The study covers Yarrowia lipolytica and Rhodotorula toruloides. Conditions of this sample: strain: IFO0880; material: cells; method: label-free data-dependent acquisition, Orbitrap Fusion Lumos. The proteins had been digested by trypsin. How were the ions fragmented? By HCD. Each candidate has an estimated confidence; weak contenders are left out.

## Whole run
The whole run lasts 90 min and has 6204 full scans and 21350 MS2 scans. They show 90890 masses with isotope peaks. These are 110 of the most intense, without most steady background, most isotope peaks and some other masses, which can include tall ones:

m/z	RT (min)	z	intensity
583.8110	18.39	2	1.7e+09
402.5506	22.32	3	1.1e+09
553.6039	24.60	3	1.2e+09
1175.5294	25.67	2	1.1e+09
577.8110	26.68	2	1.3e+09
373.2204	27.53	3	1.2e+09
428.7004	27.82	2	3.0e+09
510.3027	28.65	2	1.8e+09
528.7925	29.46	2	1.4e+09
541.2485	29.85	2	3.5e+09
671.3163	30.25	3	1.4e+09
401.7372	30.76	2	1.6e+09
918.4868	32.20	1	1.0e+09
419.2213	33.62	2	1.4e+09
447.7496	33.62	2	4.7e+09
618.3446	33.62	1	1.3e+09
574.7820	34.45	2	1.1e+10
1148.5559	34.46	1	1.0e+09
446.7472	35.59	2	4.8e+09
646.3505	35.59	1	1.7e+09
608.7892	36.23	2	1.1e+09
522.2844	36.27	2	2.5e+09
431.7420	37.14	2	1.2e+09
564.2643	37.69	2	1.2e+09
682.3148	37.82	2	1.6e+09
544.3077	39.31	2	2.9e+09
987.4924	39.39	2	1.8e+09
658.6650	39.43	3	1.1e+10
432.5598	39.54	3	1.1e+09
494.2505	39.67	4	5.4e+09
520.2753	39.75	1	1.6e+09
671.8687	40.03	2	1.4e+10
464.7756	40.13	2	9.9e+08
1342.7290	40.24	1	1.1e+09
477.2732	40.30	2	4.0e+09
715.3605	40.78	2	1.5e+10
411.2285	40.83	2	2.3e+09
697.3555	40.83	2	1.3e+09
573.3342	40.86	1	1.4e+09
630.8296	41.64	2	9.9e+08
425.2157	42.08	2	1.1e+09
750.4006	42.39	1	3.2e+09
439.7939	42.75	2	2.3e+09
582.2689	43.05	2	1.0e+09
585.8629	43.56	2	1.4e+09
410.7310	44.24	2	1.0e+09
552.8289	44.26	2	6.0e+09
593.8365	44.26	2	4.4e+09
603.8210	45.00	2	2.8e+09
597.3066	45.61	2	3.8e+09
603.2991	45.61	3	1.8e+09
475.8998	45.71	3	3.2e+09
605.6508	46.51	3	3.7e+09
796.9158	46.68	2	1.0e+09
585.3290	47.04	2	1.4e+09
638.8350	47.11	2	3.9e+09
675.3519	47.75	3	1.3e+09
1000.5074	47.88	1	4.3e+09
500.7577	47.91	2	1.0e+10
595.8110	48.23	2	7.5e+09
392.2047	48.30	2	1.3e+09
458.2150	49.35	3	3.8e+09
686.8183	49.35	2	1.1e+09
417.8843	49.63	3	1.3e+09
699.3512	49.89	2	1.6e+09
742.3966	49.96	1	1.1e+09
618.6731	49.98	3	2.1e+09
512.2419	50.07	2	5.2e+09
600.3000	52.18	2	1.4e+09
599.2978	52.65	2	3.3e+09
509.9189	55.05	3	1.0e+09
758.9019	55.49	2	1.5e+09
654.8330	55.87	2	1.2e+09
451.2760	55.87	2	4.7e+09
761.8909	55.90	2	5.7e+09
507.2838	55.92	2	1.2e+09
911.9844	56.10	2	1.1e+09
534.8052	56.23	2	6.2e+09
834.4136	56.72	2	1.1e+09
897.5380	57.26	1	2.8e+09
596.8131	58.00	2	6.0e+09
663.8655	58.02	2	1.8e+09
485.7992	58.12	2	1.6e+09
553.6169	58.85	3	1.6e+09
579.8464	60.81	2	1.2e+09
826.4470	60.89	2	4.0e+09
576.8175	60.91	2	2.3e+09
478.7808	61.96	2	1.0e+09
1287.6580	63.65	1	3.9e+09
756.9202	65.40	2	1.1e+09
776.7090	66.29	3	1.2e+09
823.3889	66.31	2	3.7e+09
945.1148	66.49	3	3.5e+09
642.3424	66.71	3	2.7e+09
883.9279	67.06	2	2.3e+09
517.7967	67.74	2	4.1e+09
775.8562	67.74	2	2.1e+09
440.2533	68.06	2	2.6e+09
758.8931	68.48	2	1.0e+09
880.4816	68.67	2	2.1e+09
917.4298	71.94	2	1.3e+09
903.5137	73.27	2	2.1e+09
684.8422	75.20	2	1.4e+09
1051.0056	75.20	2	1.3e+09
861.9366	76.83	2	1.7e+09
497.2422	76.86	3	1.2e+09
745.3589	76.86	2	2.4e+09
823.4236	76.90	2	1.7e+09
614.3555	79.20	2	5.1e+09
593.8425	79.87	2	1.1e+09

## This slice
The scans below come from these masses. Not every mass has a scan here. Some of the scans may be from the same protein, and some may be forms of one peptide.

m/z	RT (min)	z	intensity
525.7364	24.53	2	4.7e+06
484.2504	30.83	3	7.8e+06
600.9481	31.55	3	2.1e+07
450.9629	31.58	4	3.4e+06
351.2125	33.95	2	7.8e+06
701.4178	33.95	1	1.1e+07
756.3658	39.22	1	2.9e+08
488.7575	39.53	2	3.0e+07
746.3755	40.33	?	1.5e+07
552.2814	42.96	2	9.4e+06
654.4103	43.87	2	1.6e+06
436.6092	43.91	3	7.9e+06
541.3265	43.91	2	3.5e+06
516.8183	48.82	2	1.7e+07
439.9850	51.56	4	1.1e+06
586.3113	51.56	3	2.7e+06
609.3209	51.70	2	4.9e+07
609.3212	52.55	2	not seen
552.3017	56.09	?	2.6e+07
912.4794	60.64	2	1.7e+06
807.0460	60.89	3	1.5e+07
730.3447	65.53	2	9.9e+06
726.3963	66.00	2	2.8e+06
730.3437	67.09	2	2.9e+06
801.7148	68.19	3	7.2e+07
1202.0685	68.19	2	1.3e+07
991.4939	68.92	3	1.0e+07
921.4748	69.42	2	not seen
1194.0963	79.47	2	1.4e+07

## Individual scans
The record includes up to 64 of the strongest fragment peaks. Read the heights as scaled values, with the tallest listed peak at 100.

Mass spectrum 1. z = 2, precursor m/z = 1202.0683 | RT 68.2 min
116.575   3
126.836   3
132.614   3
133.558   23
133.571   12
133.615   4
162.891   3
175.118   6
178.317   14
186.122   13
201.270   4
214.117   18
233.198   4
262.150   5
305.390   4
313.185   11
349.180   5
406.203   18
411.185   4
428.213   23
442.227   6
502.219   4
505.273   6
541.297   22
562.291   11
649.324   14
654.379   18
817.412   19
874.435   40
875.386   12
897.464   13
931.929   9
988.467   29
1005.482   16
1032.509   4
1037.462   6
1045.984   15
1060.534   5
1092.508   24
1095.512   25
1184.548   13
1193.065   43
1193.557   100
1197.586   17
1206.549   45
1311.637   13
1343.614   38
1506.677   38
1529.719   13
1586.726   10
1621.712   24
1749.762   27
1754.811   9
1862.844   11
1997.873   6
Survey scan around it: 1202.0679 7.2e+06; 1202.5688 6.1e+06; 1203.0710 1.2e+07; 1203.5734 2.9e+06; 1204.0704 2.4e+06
Marked peaks: p-NH3^2 at 1193.557 | y13 at 1206.549 | p-H2O^2 at 1193.065 | y10 at 874.435 | y14 at 1343.614 | y15 at 1506.677 | y19^2 at 988.467 | y17 at 1749.762 | y21^2 at 1095.512 | y16 at 1621.712 | y12 at 1092.508 | b4 at 428.213 | b5 at 541.297 | y9 at 817.412 | b6 at 654.379 | b2 at 214.117 | y4 at 406.203 | b10 at 1197.586 | y11 at 1005.482 | y20^2 at 1045.984 | y7 at 649.324 | b8 at 897.464 | a2 at 186.122 | b11 at 1311.637 | b13 at 1529.719 | y17^2 at 875.386 | b3 at 313.185 | y18 at 1862.844 | y6 at 562.291 | b14 at 1586.726 | b16 at 1754.811 | y18^2 at 931.929 | y20-NH3^2 at 1037.462 | y5 at 505.273 | y1 at 175.118 | y2 at 262.150 | b9 at 1060.534 | y3 at 349.180 | b4-NH3 at 411.185
Peptide call: NVVDLIQDYHNSMGPASGVGSSR (99%)

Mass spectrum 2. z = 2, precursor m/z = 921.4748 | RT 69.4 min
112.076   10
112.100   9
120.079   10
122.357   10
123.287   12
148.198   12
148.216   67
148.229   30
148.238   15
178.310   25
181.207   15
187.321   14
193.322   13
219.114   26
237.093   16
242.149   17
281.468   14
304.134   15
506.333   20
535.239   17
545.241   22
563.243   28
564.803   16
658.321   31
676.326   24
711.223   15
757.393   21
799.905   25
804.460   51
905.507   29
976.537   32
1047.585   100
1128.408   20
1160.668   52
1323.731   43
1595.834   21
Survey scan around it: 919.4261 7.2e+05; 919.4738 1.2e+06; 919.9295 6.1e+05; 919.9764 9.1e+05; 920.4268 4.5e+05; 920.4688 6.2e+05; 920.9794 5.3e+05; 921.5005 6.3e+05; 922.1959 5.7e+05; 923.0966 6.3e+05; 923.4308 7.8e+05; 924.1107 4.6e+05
Marked peaks: y10 at 1047.585 | y11 at 1160.668 | y7 at 804.460 | y12 at 1323.731 | y9 at 976.537 | y8 at 905.507 | a2 at 219.114 | y16 at 1595.834 | b3 at 304.134 | immonium F at 120.079
Peptide call: M[Oxidation]VGSGAYIAATPLTFAQK (90%)

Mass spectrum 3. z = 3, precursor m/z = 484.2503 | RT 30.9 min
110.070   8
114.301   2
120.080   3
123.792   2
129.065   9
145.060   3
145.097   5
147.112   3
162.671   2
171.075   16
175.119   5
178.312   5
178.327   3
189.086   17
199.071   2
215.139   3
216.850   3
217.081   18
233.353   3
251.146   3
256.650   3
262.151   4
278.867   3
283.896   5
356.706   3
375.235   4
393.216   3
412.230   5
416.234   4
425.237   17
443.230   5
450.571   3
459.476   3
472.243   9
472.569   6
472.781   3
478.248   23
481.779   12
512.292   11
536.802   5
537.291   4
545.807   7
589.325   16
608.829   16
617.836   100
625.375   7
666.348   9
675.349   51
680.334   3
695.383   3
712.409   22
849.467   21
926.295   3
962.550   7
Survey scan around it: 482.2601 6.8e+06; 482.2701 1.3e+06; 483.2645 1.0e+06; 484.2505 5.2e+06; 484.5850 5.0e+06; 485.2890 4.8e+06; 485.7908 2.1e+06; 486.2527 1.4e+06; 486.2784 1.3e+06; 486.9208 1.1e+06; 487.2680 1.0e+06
Marked peaks: y11^2 at 617.836 | y12^2 at 675.349 | p-H2O^3 at 478.248 | y6 at 712.409 | y7 at 849.467 | b2 at 217.081 | a2 at 189.086 | y7^2 at 425.237 | y11-H2O^2 at 608.829 | y10^2 at 589.325 | y8^2 at 481.779 | y4 at 512.292 | y12-H2O^2 at 666.348 | immonium H at 110.070 | y5 at 625.375 | y8 at 962.550 | y9^2 at 545.807 | y9-H2O^2 at 536.802 | y1 at 175.119 | y9-NH3^2 at 537.291 | y2 at 262.151 | y7-H2O^2 at 416.234 | y3 at 375.235 | y12^3 at 450.571 | y4^2 at 256.650 | GS internal at 145.060 | y6-NH3 at 695.383 | y10^3 at 393.216 | y6^2 at 356.706 | b2-H2O at 199.071
Peptide call: TDGSQIHSLHLSR (99%)

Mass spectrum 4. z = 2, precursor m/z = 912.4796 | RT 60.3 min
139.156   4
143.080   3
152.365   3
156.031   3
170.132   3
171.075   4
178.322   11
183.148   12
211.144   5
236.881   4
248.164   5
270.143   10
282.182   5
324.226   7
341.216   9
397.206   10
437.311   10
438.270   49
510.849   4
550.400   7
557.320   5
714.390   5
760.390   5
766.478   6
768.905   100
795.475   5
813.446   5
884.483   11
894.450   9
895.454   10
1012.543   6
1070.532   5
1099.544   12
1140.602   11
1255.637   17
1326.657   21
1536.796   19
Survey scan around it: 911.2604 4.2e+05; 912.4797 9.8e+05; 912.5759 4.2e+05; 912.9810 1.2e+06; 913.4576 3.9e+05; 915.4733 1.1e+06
Marked peaks: y14^2 at 768.905 | y4 at 438.270 | y12 at 1326.657 | y14 at 1536.796 | y11 at 1255.637 | PL-CO internal at 183.148 | y10 at 1140.602 | y8 at 884.483 | b3-H2O at 270.143 | PLAD internal at 397.206 | y3 at 341.216 | y9 at 1012.543 | y6 at 714.390 | y14-NH3^2 at 760.390 | PLA internal at 282.182 | y7 at 813.446 | PL internal at 211.144 | b2-H2O at 171.075
Peptide call: STVPLADQQAVFEPPPK (99%)

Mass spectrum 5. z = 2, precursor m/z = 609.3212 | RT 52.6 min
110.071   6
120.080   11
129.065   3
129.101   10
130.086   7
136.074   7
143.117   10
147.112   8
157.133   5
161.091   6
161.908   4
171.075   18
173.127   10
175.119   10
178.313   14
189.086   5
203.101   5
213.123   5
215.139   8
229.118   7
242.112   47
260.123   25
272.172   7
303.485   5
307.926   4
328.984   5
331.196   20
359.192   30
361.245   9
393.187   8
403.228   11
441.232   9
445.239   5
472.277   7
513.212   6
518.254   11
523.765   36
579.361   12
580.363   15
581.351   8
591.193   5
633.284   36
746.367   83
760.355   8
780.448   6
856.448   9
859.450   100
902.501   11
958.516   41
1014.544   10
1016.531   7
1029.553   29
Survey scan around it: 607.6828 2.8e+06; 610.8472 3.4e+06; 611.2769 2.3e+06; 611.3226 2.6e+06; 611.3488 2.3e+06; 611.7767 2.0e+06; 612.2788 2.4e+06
Marked peaks: y7 at 859.450 | y6 at 746.367 | b3-H2O at 242.112 | y8 at 958.516 | y5 at 633.284 | b4 at 359.192 | y9 at 1029.553 | b3 at 260.123 | a4 at 331.196 | b2-H2O at 171.075 | y4 at 518.254 | y3 at 403.228 | y1 at 175.119 | LD internal at 229.118 | b5 at 472.277 | a2 at 161.091 | b2 at 189.086
Peptide call: TSAVILDDVER (99%)

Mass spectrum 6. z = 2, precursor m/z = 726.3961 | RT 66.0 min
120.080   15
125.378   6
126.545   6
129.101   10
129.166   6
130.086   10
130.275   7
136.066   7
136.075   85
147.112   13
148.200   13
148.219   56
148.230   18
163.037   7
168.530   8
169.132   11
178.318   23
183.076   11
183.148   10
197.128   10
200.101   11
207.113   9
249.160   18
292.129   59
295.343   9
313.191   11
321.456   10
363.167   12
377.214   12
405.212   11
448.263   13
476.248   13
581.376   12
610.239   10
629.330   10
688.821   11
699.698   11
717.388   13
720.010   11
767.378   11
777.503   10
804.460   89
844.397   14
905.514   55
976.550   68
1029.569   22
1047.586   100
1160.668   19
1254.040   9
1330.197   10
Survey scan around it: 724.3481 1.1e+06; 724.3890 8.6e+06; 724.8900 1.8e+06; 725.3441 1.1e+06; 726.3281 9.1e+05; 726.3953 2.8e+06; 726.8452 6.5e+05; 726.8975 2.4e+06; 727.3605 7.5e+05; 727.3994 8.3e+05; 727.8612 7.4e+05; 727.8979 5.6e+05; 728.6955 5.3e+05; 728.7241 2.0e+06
Compared with scan 2, this peptide measures about 390.16 Da lighter. The peaks in common include scan 2's y7, y8, y9, y10 and y11.
Marked peaks: y10 at 1047.586 | y7 at 804.460 | immonium Y at 136.075 | y9 at 976.550 | b3 at 292.129 | y8 at 905.514 | y10-H2O at 1029.569 | y11 at 1160.668 | immonium F at 120.080 | y1 at 147.112 | p-H2O^2 at 717.388 | b5 at 476.248 | b4 at 405.212 | AQ internal at 200.101 | y1-NH3 at 130.086 | y1-H2O at 129.101
Peptide call: GAYIAATPLTFAQK (90%)

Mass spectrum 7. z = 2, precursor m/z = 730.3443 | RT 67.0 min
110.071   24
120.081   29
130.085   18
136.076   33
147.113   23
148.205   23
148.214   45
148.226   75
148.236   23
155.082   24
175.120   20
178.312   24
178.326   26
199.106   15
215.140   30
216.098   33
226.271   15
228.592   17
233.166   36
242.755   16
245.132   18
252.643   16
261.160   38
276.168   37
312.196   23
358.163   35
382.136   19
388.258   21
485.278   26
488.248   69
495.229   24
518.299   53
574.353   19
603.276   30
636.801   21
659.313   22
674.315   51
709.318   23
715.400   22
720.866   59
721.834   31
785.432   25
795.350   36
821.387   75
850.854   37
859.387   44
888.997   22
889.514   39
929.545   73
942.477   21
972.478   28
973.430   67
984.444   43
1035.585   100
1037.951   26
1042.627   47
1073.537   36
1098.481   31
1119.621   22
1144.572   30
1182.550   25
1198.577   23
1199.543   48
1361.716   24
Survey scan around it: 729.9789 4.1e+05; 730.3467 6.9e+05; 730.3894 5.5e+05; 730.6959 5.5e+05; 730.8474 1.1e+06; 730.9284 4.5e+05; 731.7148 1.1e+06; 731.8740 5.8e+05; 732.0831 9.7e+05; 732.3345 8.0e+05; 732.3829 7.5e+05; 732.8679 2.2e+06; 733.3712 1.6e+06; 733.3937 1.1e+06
Marked peaks: y7 at 821.387 | y4 at 488.248 | y6 at 674.315 | y10 at 1199.543 | y8 at 984.444 | b2 at 261.160 | y2 at 276.168 | a2 at 233.166 | immonium Y at 136.076 | p-NH3^2 at 721.834 | y9 at 1098.481 | y5 at 603.276 | immonium F at 120.081 | y1 at 175.120
Peptide call: LFTNYFADPDTR (99%)

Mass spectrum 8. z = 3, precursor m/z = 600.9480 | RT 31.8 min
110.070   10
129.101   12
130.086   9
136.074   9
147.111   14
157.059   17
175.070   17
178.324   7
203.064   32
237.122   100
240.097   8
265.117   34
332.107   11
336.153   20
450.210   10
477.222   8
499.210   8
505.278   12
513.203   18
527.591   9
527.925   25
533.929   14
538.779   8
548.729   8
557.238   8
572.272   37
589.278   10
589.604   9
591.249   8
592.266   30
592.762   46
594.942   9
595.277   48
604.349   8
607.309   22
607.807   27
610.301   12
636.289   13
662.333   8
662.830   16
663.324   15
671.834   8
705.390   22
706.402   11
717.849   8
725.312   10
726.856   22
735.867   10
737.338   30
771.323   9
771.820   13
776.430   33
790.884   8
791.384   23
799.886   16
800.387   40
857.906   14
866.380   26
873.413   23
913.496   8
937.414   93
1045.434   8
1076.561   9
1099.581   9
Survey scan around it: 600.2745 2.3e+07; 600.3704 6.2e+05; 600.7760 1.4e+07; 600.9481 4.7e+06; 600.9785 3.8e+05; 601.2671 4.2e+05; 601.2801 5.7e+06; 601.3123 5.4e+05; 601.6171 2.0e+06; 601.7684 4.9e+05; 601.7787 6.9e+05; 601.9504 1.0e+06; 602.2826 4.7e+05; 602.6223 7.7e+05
Marked peaks: p-NH3^3 at 595.277 | y8 at 776.430 | b2 at 203.064 | y11^2+i at 607.807 | y14-NH3^2 at 791.384 | y7 at 705.390 | y11^2 at 607.309 | y13-NH3^2 at 726.856 | b8^2 at 513.203 | a2 at 175.070 | y12-NH3^2 at 662.830 | y14^2 at 799.886 | y1 at 147.111 | b14^2+i at 771.820 | y1-H2O at 129.101 | y5 at 505.278 | b3 at 332.107 | immonium H at 110.070 | immonium Y at 136.074 | b14^2 at 771.323 | p-H2O^3 at 594.942 | y1-NH3 at 130.086 | y10 at 1076.561 | y9 at 913.496 | y12-H2O^2 at 662.333 | y10^2 at 538.779 | b9^2 at 548.729 | y14-H2O^2 at 790.884 | y6 at 604.349
Peptide call: SDEQQHYHATVMGGLK (99%)

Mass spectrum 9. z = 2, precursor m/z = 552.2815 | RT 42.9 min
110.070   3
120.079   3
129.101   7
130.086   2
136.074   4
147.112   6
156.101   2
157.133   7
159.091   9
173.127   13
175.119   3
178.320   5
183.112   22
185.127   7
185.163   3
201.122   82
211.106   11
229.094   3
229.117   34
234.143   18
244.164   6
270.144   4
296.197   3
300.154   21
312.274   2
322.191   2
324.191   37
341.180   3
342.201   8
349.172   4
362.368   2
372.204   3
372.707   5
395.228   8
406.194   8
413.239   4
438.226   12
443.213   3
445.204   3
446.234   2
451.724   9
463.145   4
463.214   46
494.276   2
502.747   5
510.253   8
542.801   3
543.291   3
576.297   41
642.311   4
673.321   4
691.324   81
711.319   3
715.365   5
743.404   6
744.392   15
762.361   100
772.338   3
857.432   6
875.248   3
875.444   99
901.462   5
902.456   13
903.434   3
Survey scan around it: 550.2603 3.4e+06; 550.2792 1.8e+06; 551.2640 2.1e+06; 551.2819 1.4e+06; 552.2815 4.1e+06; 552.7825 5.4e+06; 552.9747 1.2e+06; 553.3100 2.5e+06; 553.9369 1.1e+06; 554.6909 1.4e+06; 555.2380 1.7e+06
Marked peaks: y8 at 762.361 | y9 at 875.444 | a2 at 201.122 | y7 at 691.324 | y5 at 463.214 | y6 at 576.297 | b3-H2O at 324.191 | b2 at 229.117 | LAD internal at 300.154 | y2 at 234.143 | y9^2 at 438.226 | b2-H2O at 211.106 | b4-H2O at 395.228 | b5-H2O at 510.253 | b3 at 342.201 | y4 at 406.194 | LA internal at 185.127 | LA-CO internal at 157.133 | y1-H2O at 129.101 | y9-H2O at 857.432 | y1 at 147.112 | b4 at 413.239 | y3 at 349.172 | y5-H2O at 445.204 | y1-NH3 at 130.086
Peptide call: EVLADLGGDSK (99%)

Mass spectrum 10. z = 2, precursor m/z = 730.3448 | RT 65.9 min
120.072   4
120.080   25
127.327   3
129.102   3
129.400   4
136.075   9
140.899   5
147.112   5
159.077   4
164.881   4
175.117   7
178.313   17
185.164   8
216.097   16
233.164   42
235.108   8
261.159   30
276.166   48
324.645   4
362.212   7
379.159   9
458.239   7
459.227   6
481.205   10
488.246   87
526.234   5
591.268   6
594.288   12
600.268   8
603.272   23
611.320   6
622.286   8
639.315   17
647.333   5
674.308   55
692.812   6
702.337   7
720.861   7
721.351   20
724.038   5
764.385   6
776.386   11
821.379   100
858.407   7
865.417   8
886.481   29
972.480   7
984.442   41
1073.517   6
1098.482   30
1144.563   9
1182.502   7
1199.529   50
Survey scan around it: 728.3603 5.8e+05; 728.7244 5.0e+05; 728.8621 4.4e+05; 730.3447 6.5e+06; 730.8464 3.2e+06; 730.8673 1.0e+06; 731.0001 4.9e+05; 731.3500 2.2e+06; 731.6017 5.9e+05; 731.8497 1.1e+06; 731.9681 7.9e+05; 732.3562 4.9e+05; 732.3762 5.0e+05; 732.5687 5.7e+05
The same precursor as scan 7. The peaks in common include that scan's y2, y4, y5, y6, y7, y8, y9 and y10.
Marked peaks: y7 at 821.379 | y4 at 488.246 | y6 at 674.308 | y10 at 1199.529 | y2 at 276.166 | a2 at 233.164 | y8 at 984.442 | y9 at 1098.482 | b2 at 261.159 | immonium F at 120.080 | y5 at 603.272 | b5 at 639.315 | TN internal at 216.097 | TNY internal at 379.159 | immonium Y at 136.075 | y10^2 at 600.268 | b5-NH3 at 622.286 | b4-H2O at 458.239 | y1 at 175.117 | y10-NH3 at 1182.502 | a5 at 611.320 | y10-H2O^2 at 591.268 | b4-NH3 at 459.227
Peptide call: LFTNYFADPDTR (99%)

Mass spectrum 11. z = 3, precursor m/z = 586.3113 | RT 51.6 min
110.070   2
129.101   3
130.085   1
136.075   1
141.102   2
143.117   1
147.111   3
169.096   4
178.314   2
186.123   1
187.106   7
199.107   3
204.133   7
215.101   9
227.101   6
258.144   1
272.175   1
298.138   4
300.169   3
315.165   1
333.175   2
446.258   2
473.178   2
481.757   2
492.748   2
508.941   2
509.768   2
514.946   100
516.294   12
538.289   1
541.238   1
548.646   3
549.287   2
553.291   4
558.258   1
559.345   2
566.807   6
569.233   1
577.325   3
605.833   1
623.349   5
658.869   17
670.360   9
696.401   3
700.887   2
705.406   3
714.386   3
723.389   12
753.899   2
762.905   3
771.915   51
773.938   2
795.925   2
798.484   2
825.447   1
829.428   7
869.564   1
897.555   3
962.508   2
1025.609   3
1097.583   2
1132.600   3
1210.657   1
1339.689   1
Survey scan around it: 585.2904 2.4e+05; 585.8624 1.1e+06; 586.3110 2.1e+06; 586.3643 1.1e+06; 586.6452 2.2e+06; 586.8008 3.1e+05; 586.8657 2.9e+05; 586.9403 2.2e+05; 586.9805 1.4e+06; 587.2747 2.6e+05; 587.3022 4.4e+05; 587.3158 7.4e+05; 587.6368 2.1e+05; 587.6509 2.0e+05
Marked peaks: y14^3 at 514.946 | y14^2 at 771.915 | y12^2 at 658.869 | y13^2 at 723.389 | b2 at 215.101 | a2 at 187.106 | y15^2 at 829.428 | y2 at 204.133 | PE internal at 227.101 | y10^2 at 566.807 | y11^2 at 623.349 | PEA internal at 298.138 | y15^3 at 553.291 | y1 at 147.111 | PE-CO internal at 199.107 | y13-H2O^2 at 714.386 | y14-H2O^2 at 762.905 | y1-H2O at 129.101 | y6 at 696.401 | y10 at 1132.600 | y8 at 962.508 | y3 at 333.175 | y4 at 446.258 | immonium H at 110.070 | y5 at 559.345 | y8^2 at 481.757 | y1-NH3 at 130.085 | y7 at 825.447 | y9^2 at 538.289 | y3-H2O at 315.165 | y2-H2O at 186.123
Peptide call: VDPEALGLHEHIIEGK (99%)

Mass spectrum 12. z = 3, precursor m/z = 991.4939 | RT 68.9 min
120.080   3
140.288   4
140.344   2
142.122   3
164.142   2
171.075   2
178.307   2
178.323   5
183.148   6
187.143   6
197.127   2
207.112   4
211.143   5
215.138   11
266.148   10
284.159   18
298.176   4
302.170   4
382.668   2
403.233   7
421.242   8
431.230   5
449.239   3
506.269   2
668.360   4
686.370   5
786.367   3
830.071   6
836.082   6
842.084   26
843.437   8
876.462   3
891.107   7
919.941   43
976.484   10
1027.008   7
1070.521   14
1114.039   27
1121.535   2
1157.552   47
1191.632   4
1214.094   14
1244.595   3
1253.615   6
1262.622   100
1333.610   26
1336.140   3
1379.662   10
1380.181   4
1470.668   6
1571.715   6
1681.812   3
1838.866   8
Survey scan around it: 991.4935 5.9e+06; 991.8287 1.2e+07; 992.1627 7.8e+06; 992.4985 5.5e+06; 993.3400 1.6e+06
Marked peaks: y24^2 at 1262.622 | y22^2 at 1157.552 | y17^2 at 919.941 | y21^2 at 1114.039 | y12 at 1333.610 | b3-H2O at 284.159 | y20^2 at 1070.521 | y23^2 at 1214.094 | b2 at 215.138 | y18^2 at 976.484 | y26^2 at 1379.662 | y17 at 1838.866 | a4 at 421.242 | y8 at 843.437 | y25^3 at 891.107 | y19^2 at 1027.008 | y24-H2O^2 at 1253.615 | y13 at 1470.668 | PL-CO internal at 183.148 | y14 at 1571.715 | a2 at 187.143 | b4-H2O at 431.230 | PL internal at 211.143 | PLS internal at 298.176 | b3 at 302.170 | y14^2 at 786.367 | immonium F at 120.080 | b4 at 449.239 | b2-H2O at 197.127 | y10 at 1121.535 | PAVTH internal at 506.269
Peptide call: ITSFPLSSSTLPAVTHPDYDQQAAAQAR (99%)

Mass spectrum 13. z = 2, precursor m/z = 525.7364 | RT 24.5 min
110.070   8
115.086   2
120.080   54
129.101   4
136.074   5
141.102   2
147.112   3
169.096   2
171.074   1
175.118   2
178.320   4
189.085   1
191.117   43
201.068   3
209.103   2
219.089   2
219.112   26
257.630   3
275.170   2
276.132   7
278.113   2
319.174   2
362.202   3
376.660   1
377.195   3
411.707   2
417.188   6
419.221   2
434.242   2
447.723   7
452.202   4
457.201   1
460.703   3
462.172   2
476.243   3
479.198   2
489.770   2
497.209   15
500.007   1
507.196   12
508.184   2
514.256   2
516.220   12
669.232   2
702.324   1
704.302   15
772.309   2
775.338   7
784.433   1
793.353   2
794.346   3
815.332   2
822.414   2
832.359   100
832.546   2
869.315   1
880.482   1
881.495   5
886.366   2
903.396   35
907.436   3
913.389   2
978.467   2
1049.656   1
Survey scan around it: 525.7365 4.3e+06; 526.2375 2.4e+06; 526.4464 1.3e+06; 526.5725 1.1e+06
Marked peaks: y7 at 832.359 | immonium F at 120.080 | a2 at 191.117 | y8 at 903.396 | b2 at 219.112 | y5 at 704.302 | y6 at 775.338 | b3 at 276.132 | y8^2 at 452.202 | y1-H2O at 129.101 | y4 at 476.243 | y3 at 362.202 | y1 at 147.112 | y2 at 275.170 | y7-NH3 at 815.332
Peptide call: FAGAC[Nethylmaleimide]NSQK (99%)

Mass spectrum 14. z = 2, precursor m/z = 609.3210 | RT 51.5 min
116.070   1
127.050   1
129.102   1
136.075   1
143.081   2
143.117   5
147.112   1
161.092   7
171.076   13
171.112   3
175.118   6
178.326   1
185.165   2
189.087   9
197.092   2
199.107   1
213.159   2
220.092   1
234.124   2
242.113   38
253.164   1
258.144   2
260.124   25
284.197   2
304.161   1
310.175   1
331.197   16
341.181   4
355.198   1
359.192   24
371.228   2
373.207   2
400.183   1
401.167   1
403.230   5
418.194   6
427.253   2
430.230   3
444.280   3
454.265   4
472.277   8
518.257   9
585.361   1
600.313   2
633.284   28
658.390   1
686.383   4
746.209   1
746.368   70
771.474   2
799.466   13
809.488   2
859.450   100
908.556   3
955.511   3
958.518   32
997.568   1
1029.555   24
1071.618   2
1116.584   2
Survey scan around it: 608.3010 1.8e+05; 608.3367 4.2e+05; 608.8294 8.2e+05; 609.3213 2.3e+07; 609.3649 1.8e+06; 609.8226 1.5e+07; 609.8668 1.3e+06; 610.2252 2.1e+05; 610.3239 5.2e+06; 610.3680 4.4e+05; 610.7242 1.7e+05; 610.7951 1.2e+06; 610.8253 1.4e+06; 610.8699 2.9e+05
Same precursor as scan 5. Shared peaks include scan 5's y1, y3, y4, y5, y6, y7, y8 and y9.
Marked peaks: y7 at 859.450 | y6 at 746.368 | b3-H2O at 242.113 | y8 at 958.518 | y5 at 633.284 | b3 at 260.124 | b4 at 359.192 | y9 at 1029.555 | a4 at 331.197 | b2-H2O at 171.076 | y4 at 518.257 | b2 at 189.087 | b5 at 472.277 | a2 at 161.092 | y1 at 175.118 | y3 at 403.230 | AV-CO internal at 143.117 | b4-H2O at 341.181 | b5-H2O at 454.265 | AV internal at 171.112 | a5 at 444.280 | y7^2 at 430.230 | SAV internal at 258.144 | y10 at 1116.584 | AVI internal at 284.197 | VI internal at 213.159 | SAVI internal at 371.228 | p-H2O^2 at 600.313 | VI-CO internal at 185.165 | y2 at 304.161 | b6 at 585.361
Peptide call: TSAVILDDVER (99%)

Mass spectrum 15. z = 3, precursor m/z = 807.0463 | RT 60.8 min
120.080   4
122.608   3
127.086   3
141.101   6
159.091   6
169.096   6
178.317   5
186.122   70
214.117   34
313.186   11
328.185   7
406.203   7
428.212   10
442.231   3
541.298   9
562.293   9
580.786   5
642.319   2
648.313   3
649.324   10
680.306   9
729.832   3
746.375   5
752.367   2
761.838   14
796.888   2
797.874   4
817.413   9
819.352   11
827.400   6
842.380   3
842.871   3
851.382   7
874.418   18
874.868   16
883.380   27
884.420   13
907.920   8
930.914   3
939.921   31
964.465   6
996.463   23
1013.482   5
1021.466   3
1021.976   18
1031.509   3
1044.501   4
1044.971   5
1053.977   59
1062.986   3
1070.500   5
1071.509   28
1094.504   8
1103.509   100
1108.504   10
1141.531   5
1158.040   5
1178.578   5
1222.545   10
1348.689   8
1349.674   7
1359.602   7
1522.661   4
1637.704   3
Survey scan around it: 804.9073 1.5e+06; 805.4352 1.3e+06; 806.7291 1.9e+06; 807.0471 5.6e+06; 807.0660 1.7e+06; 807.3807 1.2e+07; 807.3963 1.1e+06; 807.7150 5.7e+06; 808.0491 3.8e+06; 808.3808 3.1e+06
Relative to scan 1, this peptide measures about 16.00 Da heavier. Shared peaks include that scan's b2, b3, b4, b5, y4, y6, y7 and y9. Shifted by that mass: that scan's y11 to 1021.466, y12 to 1108.504, y13 to 1222.545, y14 to 1359.602, y15 to 1522.661.
Marked peaks: y21^2 at 1103.509 | a2 at 186.122 | y20^2 at 1053.977 | b2 at 214.117 | y18^2 at 939.921 | y21-CH4SO^2 at 1071.509 | y17^2 at 883.380 | y19^2 at 996.463 | y20-CH4SO^2 at 1021.976 | y17-NH3^2 at 874.868 | y15^2 at 761.838 | y16^2 at 819.352 | b3 at 313.186 | y13 at 1222.545 | b4 at 428.212 | y12 at 1108.504 | y7 at 649.324 | y14^2 at 680.306 | y9 at 817.413 | b5 at 541.298 | y6 at 562.293 | y18-CH4SO^2 at 907.920 | y21-H2O^2 at 1094.504 | y4 at 406.203 | VDL internal at 328.185 | y17-CH4SO^2 at 851.382 | y14 at 1359.602 | PA internal at 169.096 | y19-CH4SO^2 at 964.465 | PA-CO internal at 141.101 | y20-H2O^2 at 1044.971 | b21-H2O^2 at 1070.500 | y15 at 1522.661 | y12-CH4SO at 1044.501 | y11 at 1021.466 | y18-H2O^2 at 930.914 | y16 at 1637.704
Peptide call: NVVDLIQDYHNSM[Oxidation]GPASGVGSSR (99%)

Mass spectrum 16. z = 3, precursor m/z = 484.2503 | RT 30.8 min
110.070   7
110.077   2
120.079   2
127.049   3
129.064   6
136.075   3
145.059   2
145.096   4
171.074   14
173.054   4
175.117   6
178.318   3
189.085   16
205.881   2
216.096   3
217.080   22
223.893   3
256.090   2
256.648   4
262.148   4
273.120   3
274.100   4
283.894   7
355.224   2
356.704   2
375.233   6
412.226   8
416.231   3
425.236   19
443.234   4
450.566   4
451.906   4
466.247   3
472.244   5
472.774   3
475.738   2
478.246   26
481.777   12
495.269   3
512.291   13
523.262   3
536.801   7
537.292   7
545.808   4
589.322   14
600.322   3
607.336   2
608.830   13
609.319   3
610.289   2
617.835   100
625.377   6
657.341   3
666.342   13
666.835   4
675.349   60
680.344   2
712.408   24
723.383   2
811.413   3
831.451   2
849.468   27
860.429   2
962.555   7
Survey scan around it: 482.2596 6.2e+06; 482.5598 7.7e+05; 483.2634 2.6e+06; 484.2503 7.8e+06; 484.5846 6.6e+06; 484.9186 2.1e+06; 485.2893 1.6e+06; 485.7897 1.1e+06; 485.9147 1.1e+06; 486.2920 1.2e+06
The same precursor as scan 3 and at about the same time. Shared peaks include scan 3's y7^2, y8, y8^2, y9^2, y10^2, y11^2, y12^2 and y12^3.
Marked peaks: y11^2 at 617.835 | y12^2 at 675.349 | y7 at 849.468 | p-H2O^3 at 478.246 | y6 at 712.408 | b2 at 217.080 | y7^2 at 425.236 | a2 at 189.085 | y10^2 at 589.322 | y4 at 512.291 | y12-H2O^2 at 666.342 | y11-H2O^2 at 608.830 | y8^2 at 481.777 | y11^3 at 412.226 | y9-H2O^2 at 536.801 | immonium H at 110.070 | y8 at 962.555 | y9-NH3^2 at 537.292 | y3 at 375.233 | y5 at 625.377 | y1 at 175.117 | y2 at 262.148 | DG internal at 173.054 | y12-NH3^2 at 666.835 | y9^2 at 545.808 | y12^3 at 450.566 | b3 at 274.100 | y4^2 at 256.648 | y4-NH3 at 495.269 | GSQ internal at 273.120 | GS-H2O internal at 127.049 | y11-NH3^2 at 609.319 | y8-H2O^2 at 472.774 | y7-H2O^2 at 416.231 | SQ internal at 216.096 | GS internal at 145.059 | b3-H2O at 256.090 | y7-H2O at 831.451 | y6^2 at 356.704
Peptide call: TDGSQIHSLHLSR (99%)

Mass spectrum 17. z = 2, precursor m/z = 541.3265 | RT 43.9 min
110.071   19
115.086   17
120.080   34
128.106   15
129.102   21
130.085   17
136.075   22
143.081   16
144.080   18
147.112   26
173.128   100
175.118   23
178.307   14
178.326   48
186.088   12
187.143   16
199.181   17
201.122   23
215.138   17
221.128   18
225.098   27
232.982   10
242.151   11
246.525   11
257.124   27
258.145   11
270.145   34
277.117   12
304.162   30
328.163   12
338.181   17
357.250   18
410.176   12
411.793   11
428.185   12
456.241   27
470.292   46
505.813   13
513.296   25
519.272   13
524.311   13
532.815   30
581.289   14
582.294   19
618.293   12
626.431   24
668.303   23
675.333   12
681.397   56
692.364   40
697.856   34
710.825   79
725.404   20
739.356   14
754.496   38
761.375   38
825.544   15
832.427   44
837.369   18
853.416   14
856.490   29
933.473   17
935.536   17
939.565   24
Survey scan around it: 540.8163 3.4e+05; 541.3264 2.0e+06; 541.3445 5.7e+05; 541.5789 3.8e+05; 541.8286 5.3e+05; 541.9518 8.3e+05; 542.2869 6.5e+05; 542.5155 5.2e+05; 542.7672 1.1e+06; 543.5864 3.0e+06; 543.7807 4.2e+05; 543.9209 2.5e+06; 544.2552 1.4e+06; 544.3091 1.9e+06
Marked peaks: y8^2 at 470.292 | y6 at 754.496 | p-NH3^2 at 532.815 | b3 at 257.124 | y1 at 147.112 | y8 at 939.565 | y5 at 626.431 | y1-H2O at 129.102 | b7 at 725.404 | y3 at 357.250 | a2 at 115.086 | y1-NH3 at 130.085 | b9 at 935.536 | b2 at 143.081 | y7 at 825.544 | y9^2 at 505.813 | b4 at 328.163
Peptide call: AANAQLRPIK (99%)

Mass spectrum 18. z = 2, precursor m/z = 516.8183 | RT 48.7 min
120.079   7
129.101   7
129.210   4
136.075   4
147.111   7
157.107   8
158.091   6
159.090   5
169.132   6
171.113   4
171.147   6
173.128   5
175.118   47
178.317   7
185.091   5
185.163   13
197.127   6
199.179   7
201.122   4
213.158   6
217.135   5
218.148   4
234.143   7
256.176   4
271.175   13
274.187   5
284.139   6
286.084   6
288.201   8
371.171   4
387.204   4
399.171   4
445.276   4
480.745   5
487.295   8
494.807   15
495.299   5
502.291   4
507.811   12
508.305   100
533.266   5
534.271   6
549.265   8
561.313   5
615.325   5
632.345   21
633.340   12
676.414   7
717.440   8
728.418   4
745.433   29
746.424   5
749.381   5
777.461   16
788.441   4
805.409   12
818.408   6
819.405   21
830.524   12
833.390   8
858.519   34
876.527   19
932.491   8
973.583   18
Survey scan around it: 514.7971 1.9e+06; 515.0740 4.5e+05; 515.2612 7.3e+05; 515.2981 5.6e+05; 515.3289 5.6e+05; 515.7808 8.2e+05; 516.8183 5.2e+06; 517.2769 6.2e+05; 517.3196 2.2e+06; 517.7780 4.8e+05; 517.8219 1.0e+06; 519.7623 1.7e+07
Marked peaks: p-NH3^2 at 508.305 | y1 at 175.118 | b8 at 858.519 | b7 at 745.433 | b6 at 632.345 | y8 at 876.527 | y7 at 777.461 | y2-NH3 at 271.175 | a8 at 830.524 | p-H2O^2 at 507.811 | y2 at 288.201 | a7 at 717.440 | y1-H2O at 157.107 | y6 at 676.414 | immonium F at 120.079 | y1-NH3 at 158.091 | b5 at 561.313 | b6-NH3 at 615.325 | VT-CO internal at 173.128 | b7-NH3 at 728.418 | VT internal at 201.122 | b2 at 256.176
Peptide call: RVTGFAILR (95%)

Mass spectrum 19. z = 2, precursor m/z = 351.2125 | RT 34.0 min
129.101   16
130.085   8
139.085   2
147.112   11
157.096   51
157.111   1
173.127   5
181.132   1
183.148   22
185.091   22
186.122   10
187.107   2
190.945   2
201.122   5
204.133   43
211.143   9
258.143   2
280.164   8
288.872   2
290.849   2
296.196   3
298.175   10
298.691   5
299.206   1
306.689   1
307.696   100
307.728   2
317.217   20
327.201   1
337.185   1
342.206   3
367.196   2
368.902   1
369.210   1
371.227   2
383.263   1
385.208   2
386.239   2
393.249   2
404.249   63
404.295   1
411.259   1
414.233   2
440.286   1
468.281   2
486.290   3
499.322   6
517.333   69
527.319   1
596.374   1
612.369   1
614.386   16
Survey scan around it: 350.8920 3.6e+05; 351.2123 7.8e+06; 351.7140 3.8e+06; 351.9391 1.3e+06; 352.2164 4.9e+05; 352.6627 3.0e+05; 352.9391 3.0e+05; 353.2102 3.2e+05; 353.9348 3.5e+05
Marked peaks: y6^2 at 307.696 | y5 at 517.333 | y4 at 404.249 | a2 at 157.096 | y2 at 204.133 | PL-CO internal at 183.148 | b2 at 185.091 | y3 at 317.217 | y1-H2O at 129.101 | y6 at 614.386 | y1 at 147.112 | y2-H2O at 186.122 | b3 at 298.175 | PL internal at 211.143 | y1-NH3 at 130.085 | b3-H2O at 280.164 | y5-H2O at 499.322 | y6-H2O^2 at 298.691 | LS-CO internal at 173.127 | LS internal at 201.122 | p-H2O^2 at 342.206 | y2-NH3 at 187.107 | y4-H2O at 386.239 | SLG internal at 258.143 | b4-H2O at 367.196 | b4 at 385.208 | LSLG internal at 371.227 | PLSLG internal at 468.281 | PLSL internal at 411.259 | y6-H2O at 596.374 | y3-H2O at 299.206
Peptide call: SPLSLGK (99%)

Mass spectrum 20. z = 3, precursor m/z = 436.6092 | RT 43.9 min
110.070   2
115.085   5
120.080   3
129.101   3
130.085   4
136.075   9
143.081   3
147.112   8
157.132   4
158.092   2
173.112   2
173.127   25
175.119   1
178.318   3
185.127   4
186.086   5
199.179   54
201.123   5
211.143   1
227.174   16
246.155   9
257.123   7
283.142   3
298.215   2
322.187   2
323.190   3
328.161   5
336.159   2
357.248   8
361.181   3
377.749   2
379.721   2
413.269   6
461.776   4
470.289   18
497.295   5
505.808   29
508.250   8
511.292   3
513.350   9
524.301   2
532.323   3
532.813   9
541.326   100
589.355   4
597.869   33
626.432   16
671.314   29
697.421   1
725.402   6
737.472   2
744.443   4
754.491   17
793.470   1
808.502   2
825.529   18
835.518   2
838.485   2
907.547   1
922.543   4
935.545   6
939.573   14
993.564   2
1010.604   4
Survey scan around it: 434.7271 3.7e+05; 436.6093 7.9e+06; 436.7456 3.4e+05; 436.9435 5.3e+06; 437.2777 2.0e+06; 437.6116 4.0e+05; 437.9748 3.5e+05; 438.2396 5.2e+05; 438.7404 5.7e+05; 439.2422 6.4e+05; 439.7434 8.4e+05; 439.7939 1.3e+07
Relative to scan 17, this peptide measures about 226.17 Da heavier. The two peak together, so the shorter may have broken off the longer in the ion source. The peaks in common include scan 17's y1, y3, y5, y6, y7, y8, y8^2 and y9^2.
Marked peaks: y10^2 at 541.326 | a2 at 199.179 | y11^2 at 597.869 | y9^2 at 505.808 | y8^2 at 470.289 | y7 at 825.529 | y6 at 754.491 | y5 at 626.432 | b2 at 227.174 | y8 at 939.573 | y10-NH3^2 at 532.813 | y4 at 513.350 | y1 at 147.112 | y3 at 357.248 | AAN internal at 257.123 | y7^2 at 413.269 | y9-NH3^2 at 497.295 | AA-CO internal at 115.085 | AANA internal at 328.161 | AN internal at 186.086 | y9 at 1010.604 | LA internal at 185.127 | y1-NH3 at 130.085 | LA-CO internal at 157.132 | y11-NH3^2 at 589.355 | y8-NH3 at 922.543 | y8-NH3^2 at 461.776 | AA internal at 143.081 | y1-H2O at 129.101 | AN-CO internal at 158.092 | b3 at 298.215 | y6-NH3 at 737.472 | y7-NH3 at 808.502 | y6^2 at 377.749 | PI internal at 211.143
Peptide call: LLAANAQLRPIK (99%)

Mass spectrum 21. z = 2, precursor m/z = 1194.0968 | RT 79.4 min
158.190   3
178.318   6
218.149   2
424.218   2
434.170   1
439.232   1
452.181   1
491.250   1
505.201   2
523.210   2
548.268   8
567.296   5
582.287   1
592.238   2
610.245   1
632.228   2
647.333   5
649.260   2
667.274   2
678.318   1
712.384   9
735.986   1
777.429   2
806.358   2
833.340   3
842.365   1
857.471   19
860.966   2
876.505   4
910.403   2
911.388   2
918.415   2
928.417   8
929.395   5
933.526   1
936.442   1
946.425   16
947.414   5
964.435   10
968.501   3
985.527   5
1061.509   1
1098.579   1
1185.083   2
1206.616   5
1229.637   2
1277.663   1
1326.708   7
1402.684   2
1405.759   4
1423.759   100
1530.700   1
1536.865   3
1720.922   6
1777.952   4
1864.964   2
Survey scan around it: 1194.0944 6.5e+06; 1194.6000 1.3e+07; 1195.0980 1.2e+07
Marked peaks: y14 at 1423.759 | y9 at 857.471 | b10-H2O at 946.425 | b10 at 964.435 | y14^2 at 712.384 | y6 at 548.268 | y13 at 1326.708 | y17 at 1720.922 | PPMIQ internal at 567.296 | y7 at 647.333 | b10-NH3 at 947.414 | y10 at 985.527 | y18 at 1777.952 | y14-H2O at 1405.759 | b9-H2O at 833.340 | y15 at 1536.865 | y20^2 at 968.501 | b7-H2O at 649.260 | p-H2O^2 at 1185.083 | y19 at 1864.964 | b5 at 523.210 | b5-H2O at 505.201 | b7 at 667.274 | b6-H2O at 592.238 | y17^2 at 860.966 | b14 at 1402.684 | y2 at 218.149 | y12 at 1229.637 | b15 at 1530.700 | a10 at 936.442 | b6 at 610.245 | b4-H2O at 434.170 | y5 at 491.250 | b4 at 452.181
Peptide call: SYNSASGPSLPPMIQPIVGTGDAK (99%)

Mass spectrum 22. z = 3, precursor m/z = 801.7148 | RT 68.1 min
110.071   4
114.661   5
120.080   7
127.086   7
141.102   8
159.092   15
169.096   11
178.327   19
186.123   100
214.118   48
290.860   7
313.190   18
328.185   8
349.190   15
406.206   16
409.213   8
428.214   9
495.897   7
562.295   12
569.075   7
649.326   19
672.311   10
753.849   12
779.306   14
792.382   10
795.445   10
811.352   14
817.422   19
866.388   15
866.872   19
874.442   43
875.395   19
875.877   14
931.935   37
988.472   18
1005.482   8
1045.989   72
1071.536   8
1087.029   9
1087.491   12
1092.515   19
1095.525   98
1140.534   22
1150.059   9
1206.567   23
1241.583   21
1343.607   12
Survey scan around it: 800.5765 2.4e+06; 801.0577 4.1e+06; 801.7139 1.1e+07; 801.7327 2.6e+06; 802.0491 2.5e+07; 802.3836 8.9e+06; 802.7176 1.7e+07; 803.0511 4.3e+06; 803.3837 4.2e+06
The same neutral mass as scan 1, at another charge and at about the same time. Shared peaks include scan 1's y12, y13, y14, y17^2, y18^2, y19^2, y20^2 and y21^2.
Marked peaks: a2 at 186.123 | y21^2 at 1095.525 | y20^2 at 1045.989 | b2 at 214.118 | y10 at 874.442 | y18^2 at 931.935 | y13 at 1206.567 | y12 at 1092.515 | y17-NH3^2 at 866.872 | y9 at 817.422 | y17^2 at 875.395 | y7 at 649.326 | b3 at 313.190 | y19^2 at 988.472 | y4 at 406.206 | y3 at 349.190 | y17-H2O^2 at 866.388 | y16^2 at 811.352 | y15^2 at 753.849 | y14 at 1343.607 | y6 at 562.295 | PA internal at 169.096 | y14^2 at 672.311 | b4 at 428.214 | VDL internal at 328.185 | PA-CO internal at 141.102 | y11 at 1005.482 | y9^2 at 409.213 | immonium H at 110.071
Peptide call: NVVDLIQDYHNSMGPASGVGSSR (99%)

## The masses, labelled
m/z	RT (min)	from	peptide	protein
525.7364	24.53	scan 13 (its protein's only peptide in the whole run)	FAGAC[Nethylmaleimide]NSQK	COX assembly mitochondrial protein (A0A061B8H2) (rests on one peptide)
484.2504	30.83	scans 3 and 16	TDGSQIHSLHLSR	FGENESH: predicted gene_4.104 protein (A0A0K3CD05)
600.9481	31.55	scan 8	SDEQQHYHATVMGGLK	BY PROTMAP: gi|342321546|gb|EGU13479.1| D-amino-acid oxidase [Rhodotorula glutinis ATCC 204091] (A0A0K3CHW6)
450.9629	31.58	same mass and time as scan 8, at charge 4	SDEQQHYHATVMGGLK	BY PROTMAP: gi|342321546|gb|EGU13479.1| D-amino-acid oxidase [Rhodotorula glutinis ATCC 204091] (A0A0K3CHW6)
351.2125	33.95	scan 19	SPLSLGK	BY PROTMAP: gi|342321546|gb|EGU13479.1| D-amino-acid oxidase [Rhodotorula glutinis ATCC 204091] (A0A0K3CHW6)
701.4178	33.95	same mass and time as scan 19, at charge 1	SPLSLGK	BY PROTMAP: gi|342321546|gb|EGU13479.1| D-amino-acid oxidase [Rhodotorula glutinis ATCC 204091] (A0A0K3CHW6)
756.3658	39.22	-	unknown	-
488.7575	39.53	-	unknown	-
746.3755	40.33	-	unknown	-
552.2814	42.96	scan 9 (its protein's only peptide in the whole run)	EVLADLGGDSK	BY PROTMAP: gi|342319422|gb|EGU11371.1| Proteophosphoglycan ppg4 [Rhodotorula glutinis ATCC 204091] (A0A0K3CJQ4) (rests on one peptide)
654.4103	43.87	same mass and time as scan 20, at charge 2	LLAANAQLRPIK	Mitochondrial DNA polymerase catalytic subunit (A0A0K3CFF8)
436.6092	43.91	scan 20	LLAANAQLRPIK	Mitochondrial DNA polymerase catalytic subunit (A0A0K3CFF8)
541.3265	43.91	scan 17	AANAQLRPIK	Mitochondrial DNA polymerase catalytic subunit (A0A0K3CFF8)
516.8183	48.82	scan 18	RVTGFAILR	FGENESH: predicted gene_4.104 protein (A0A0K3CD05)
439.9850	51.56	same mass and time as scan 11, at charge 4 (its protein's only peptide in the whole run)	VDPEALGLHEHIIEGK	RHTO0S04e01728g1_1 (A0A061APN9) (rests on one peptide)
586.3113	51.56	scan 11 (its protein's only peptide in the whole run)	VDPEALGLHEHIIEGK	RHTO0S04e01728g1_1 (A0A061APN9) (rests on one peptide)
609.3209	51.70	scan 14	TSAVILDDVER	BY PROTMAP: gi|342319447|gb|EGU11395.1| DEAH box polypeptide 36 [Rhodotorula glutinis ATCC 204091] (A0A0K3CT09)
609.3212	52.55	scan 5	TSAVILDDVER	BY PROTMAP: gi|342319447|gb|EGU11395.1| DEAH box polypeptide 36 [Rhodotorula glutinis ATCC 204091] (A0A0K3CT09)
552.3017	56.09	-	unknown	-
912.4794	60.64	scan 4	STVPLADQQAVFEPPPK	BY PROTMAP: gi|342319447|gb|EGU11395.1| DEAH box polypeptide 36 [Rhodotorula glutinis ATCC 204091] (A0A0K3CT09)
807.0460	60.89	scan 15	NVVDLIQDYHNSM[Oxidation]GPASGVGSSR	BY PROTMAP: gi|342319447|gb|EGU11395.1| DEAH box polypeptide 36 [Rhodotorula glutinis ATCC 204091] (A0A0K3CT09)
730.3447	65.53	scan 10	LFTNYFADPDTR	BY PROTMAP: gi|342319447|gb|EGU11395.1| DEAH box polypeptide 36 [Rhodotorula glutinis ATCC 204091] (A0A0K3CT09)
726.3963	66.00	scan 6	GAYIAATPLTFAQK	BY PROTMAP: gi|342321546|gb|EGU13479.1| D-amino-acid oxidase [Rhodotorula glutinis ATCC 204091] (A0A0K3CHW6)
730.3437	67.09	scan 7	LFTNYFADPDTR	BY PROTMAP: gi|342319447|gb|EGU11395.1| DEAH box polypeptide 36 [Rhodotorula glutinis ATCC 204091] (A0A0K3CT09)
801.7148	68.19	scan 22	NVVDLIQDYHNSMGPASGVGSSR	BY PROTMAP: gi|342319447|gb|EGU11395.1| DEAH box polypeptide 36 [Rhodotorula glutinis ATCC 204091] (A0A0K3CT09)
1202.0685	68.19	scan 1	NVVDLIQDYHNSMGPASGVGSSR	BY PROTMAP: gi|342319447|gb|EGU11395.1| DEAH box polypeptide 36 [Rhodotorula glutinis ATCC 204091] (A0A0K3CT09)
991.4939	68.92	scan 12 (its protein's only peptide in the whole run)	ITSFPLSSSTLPAVTHPDYDQQAAAQAR	RGS domain-containing protein (A0A0K3CKQ8) (rests on one peptide)
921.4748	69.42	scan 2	M[Oxidation]VGSGAYIAATPLTFAQK	BY PROTMAP: gi|342321546|gb|EGU13479.1| D-amino-acid oxidase [Rhodotorula glutinis ATCC 204091] (A0A0K3CHW6)
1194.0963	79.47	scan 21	SYNSASGPSLPPMIQPIVGTGDAK	BY PROTMAP: gi|342319447|gb|EGU11395.1| DEAH box polypeptide 36 [Rhodotorula glutinis ATCC 204091] (A0A0K3CT09)

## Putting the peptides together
- Scans 1, 4, 5, 7, 10, 14, 15, 21 and 22: 5 peptides of BY PROTMAP: gi|342319447|gb|EGU11395.1| DEAH box polypeptide 36 [Rhodotorula glutinis ATCC 204091] (FGENESH: predicted gene_13.27, A0A0K3CT09). These scans cover residues 159-182, 688-699, 838-854, 1280-1290 and 1366-1388 of its 2277 residues.
- Scans 2, 6, 8 and 19: 4 peptides of BY PROTMAP: gi|342321546|gb|EGU13479.1| D-amino-acid oxidase [Rhodotorula glutinis ATCC 204091] (FGENESH: predicted gene_8.264, A0A0K3CHW6). These scans cover residues 344-350, 533-548 and 669-686 of its 748 residues.
- Scans 3, 16 and 18: 2 peptides of FGENESH: predicted gene_4.104 protein (FGENESH: predicted gene_4.104, A0A0K3CD05). These scans cover residues 326-334 and 486-498 of its 580 residues.
- Scans 17 and 20: 2 peptides of Mitochondrial DNA polymerase catalytic subunit (FGENESH: predicted gene_3.248, A0A0K3CFF8). These scans cover residues 928-939 of its 1522 residues.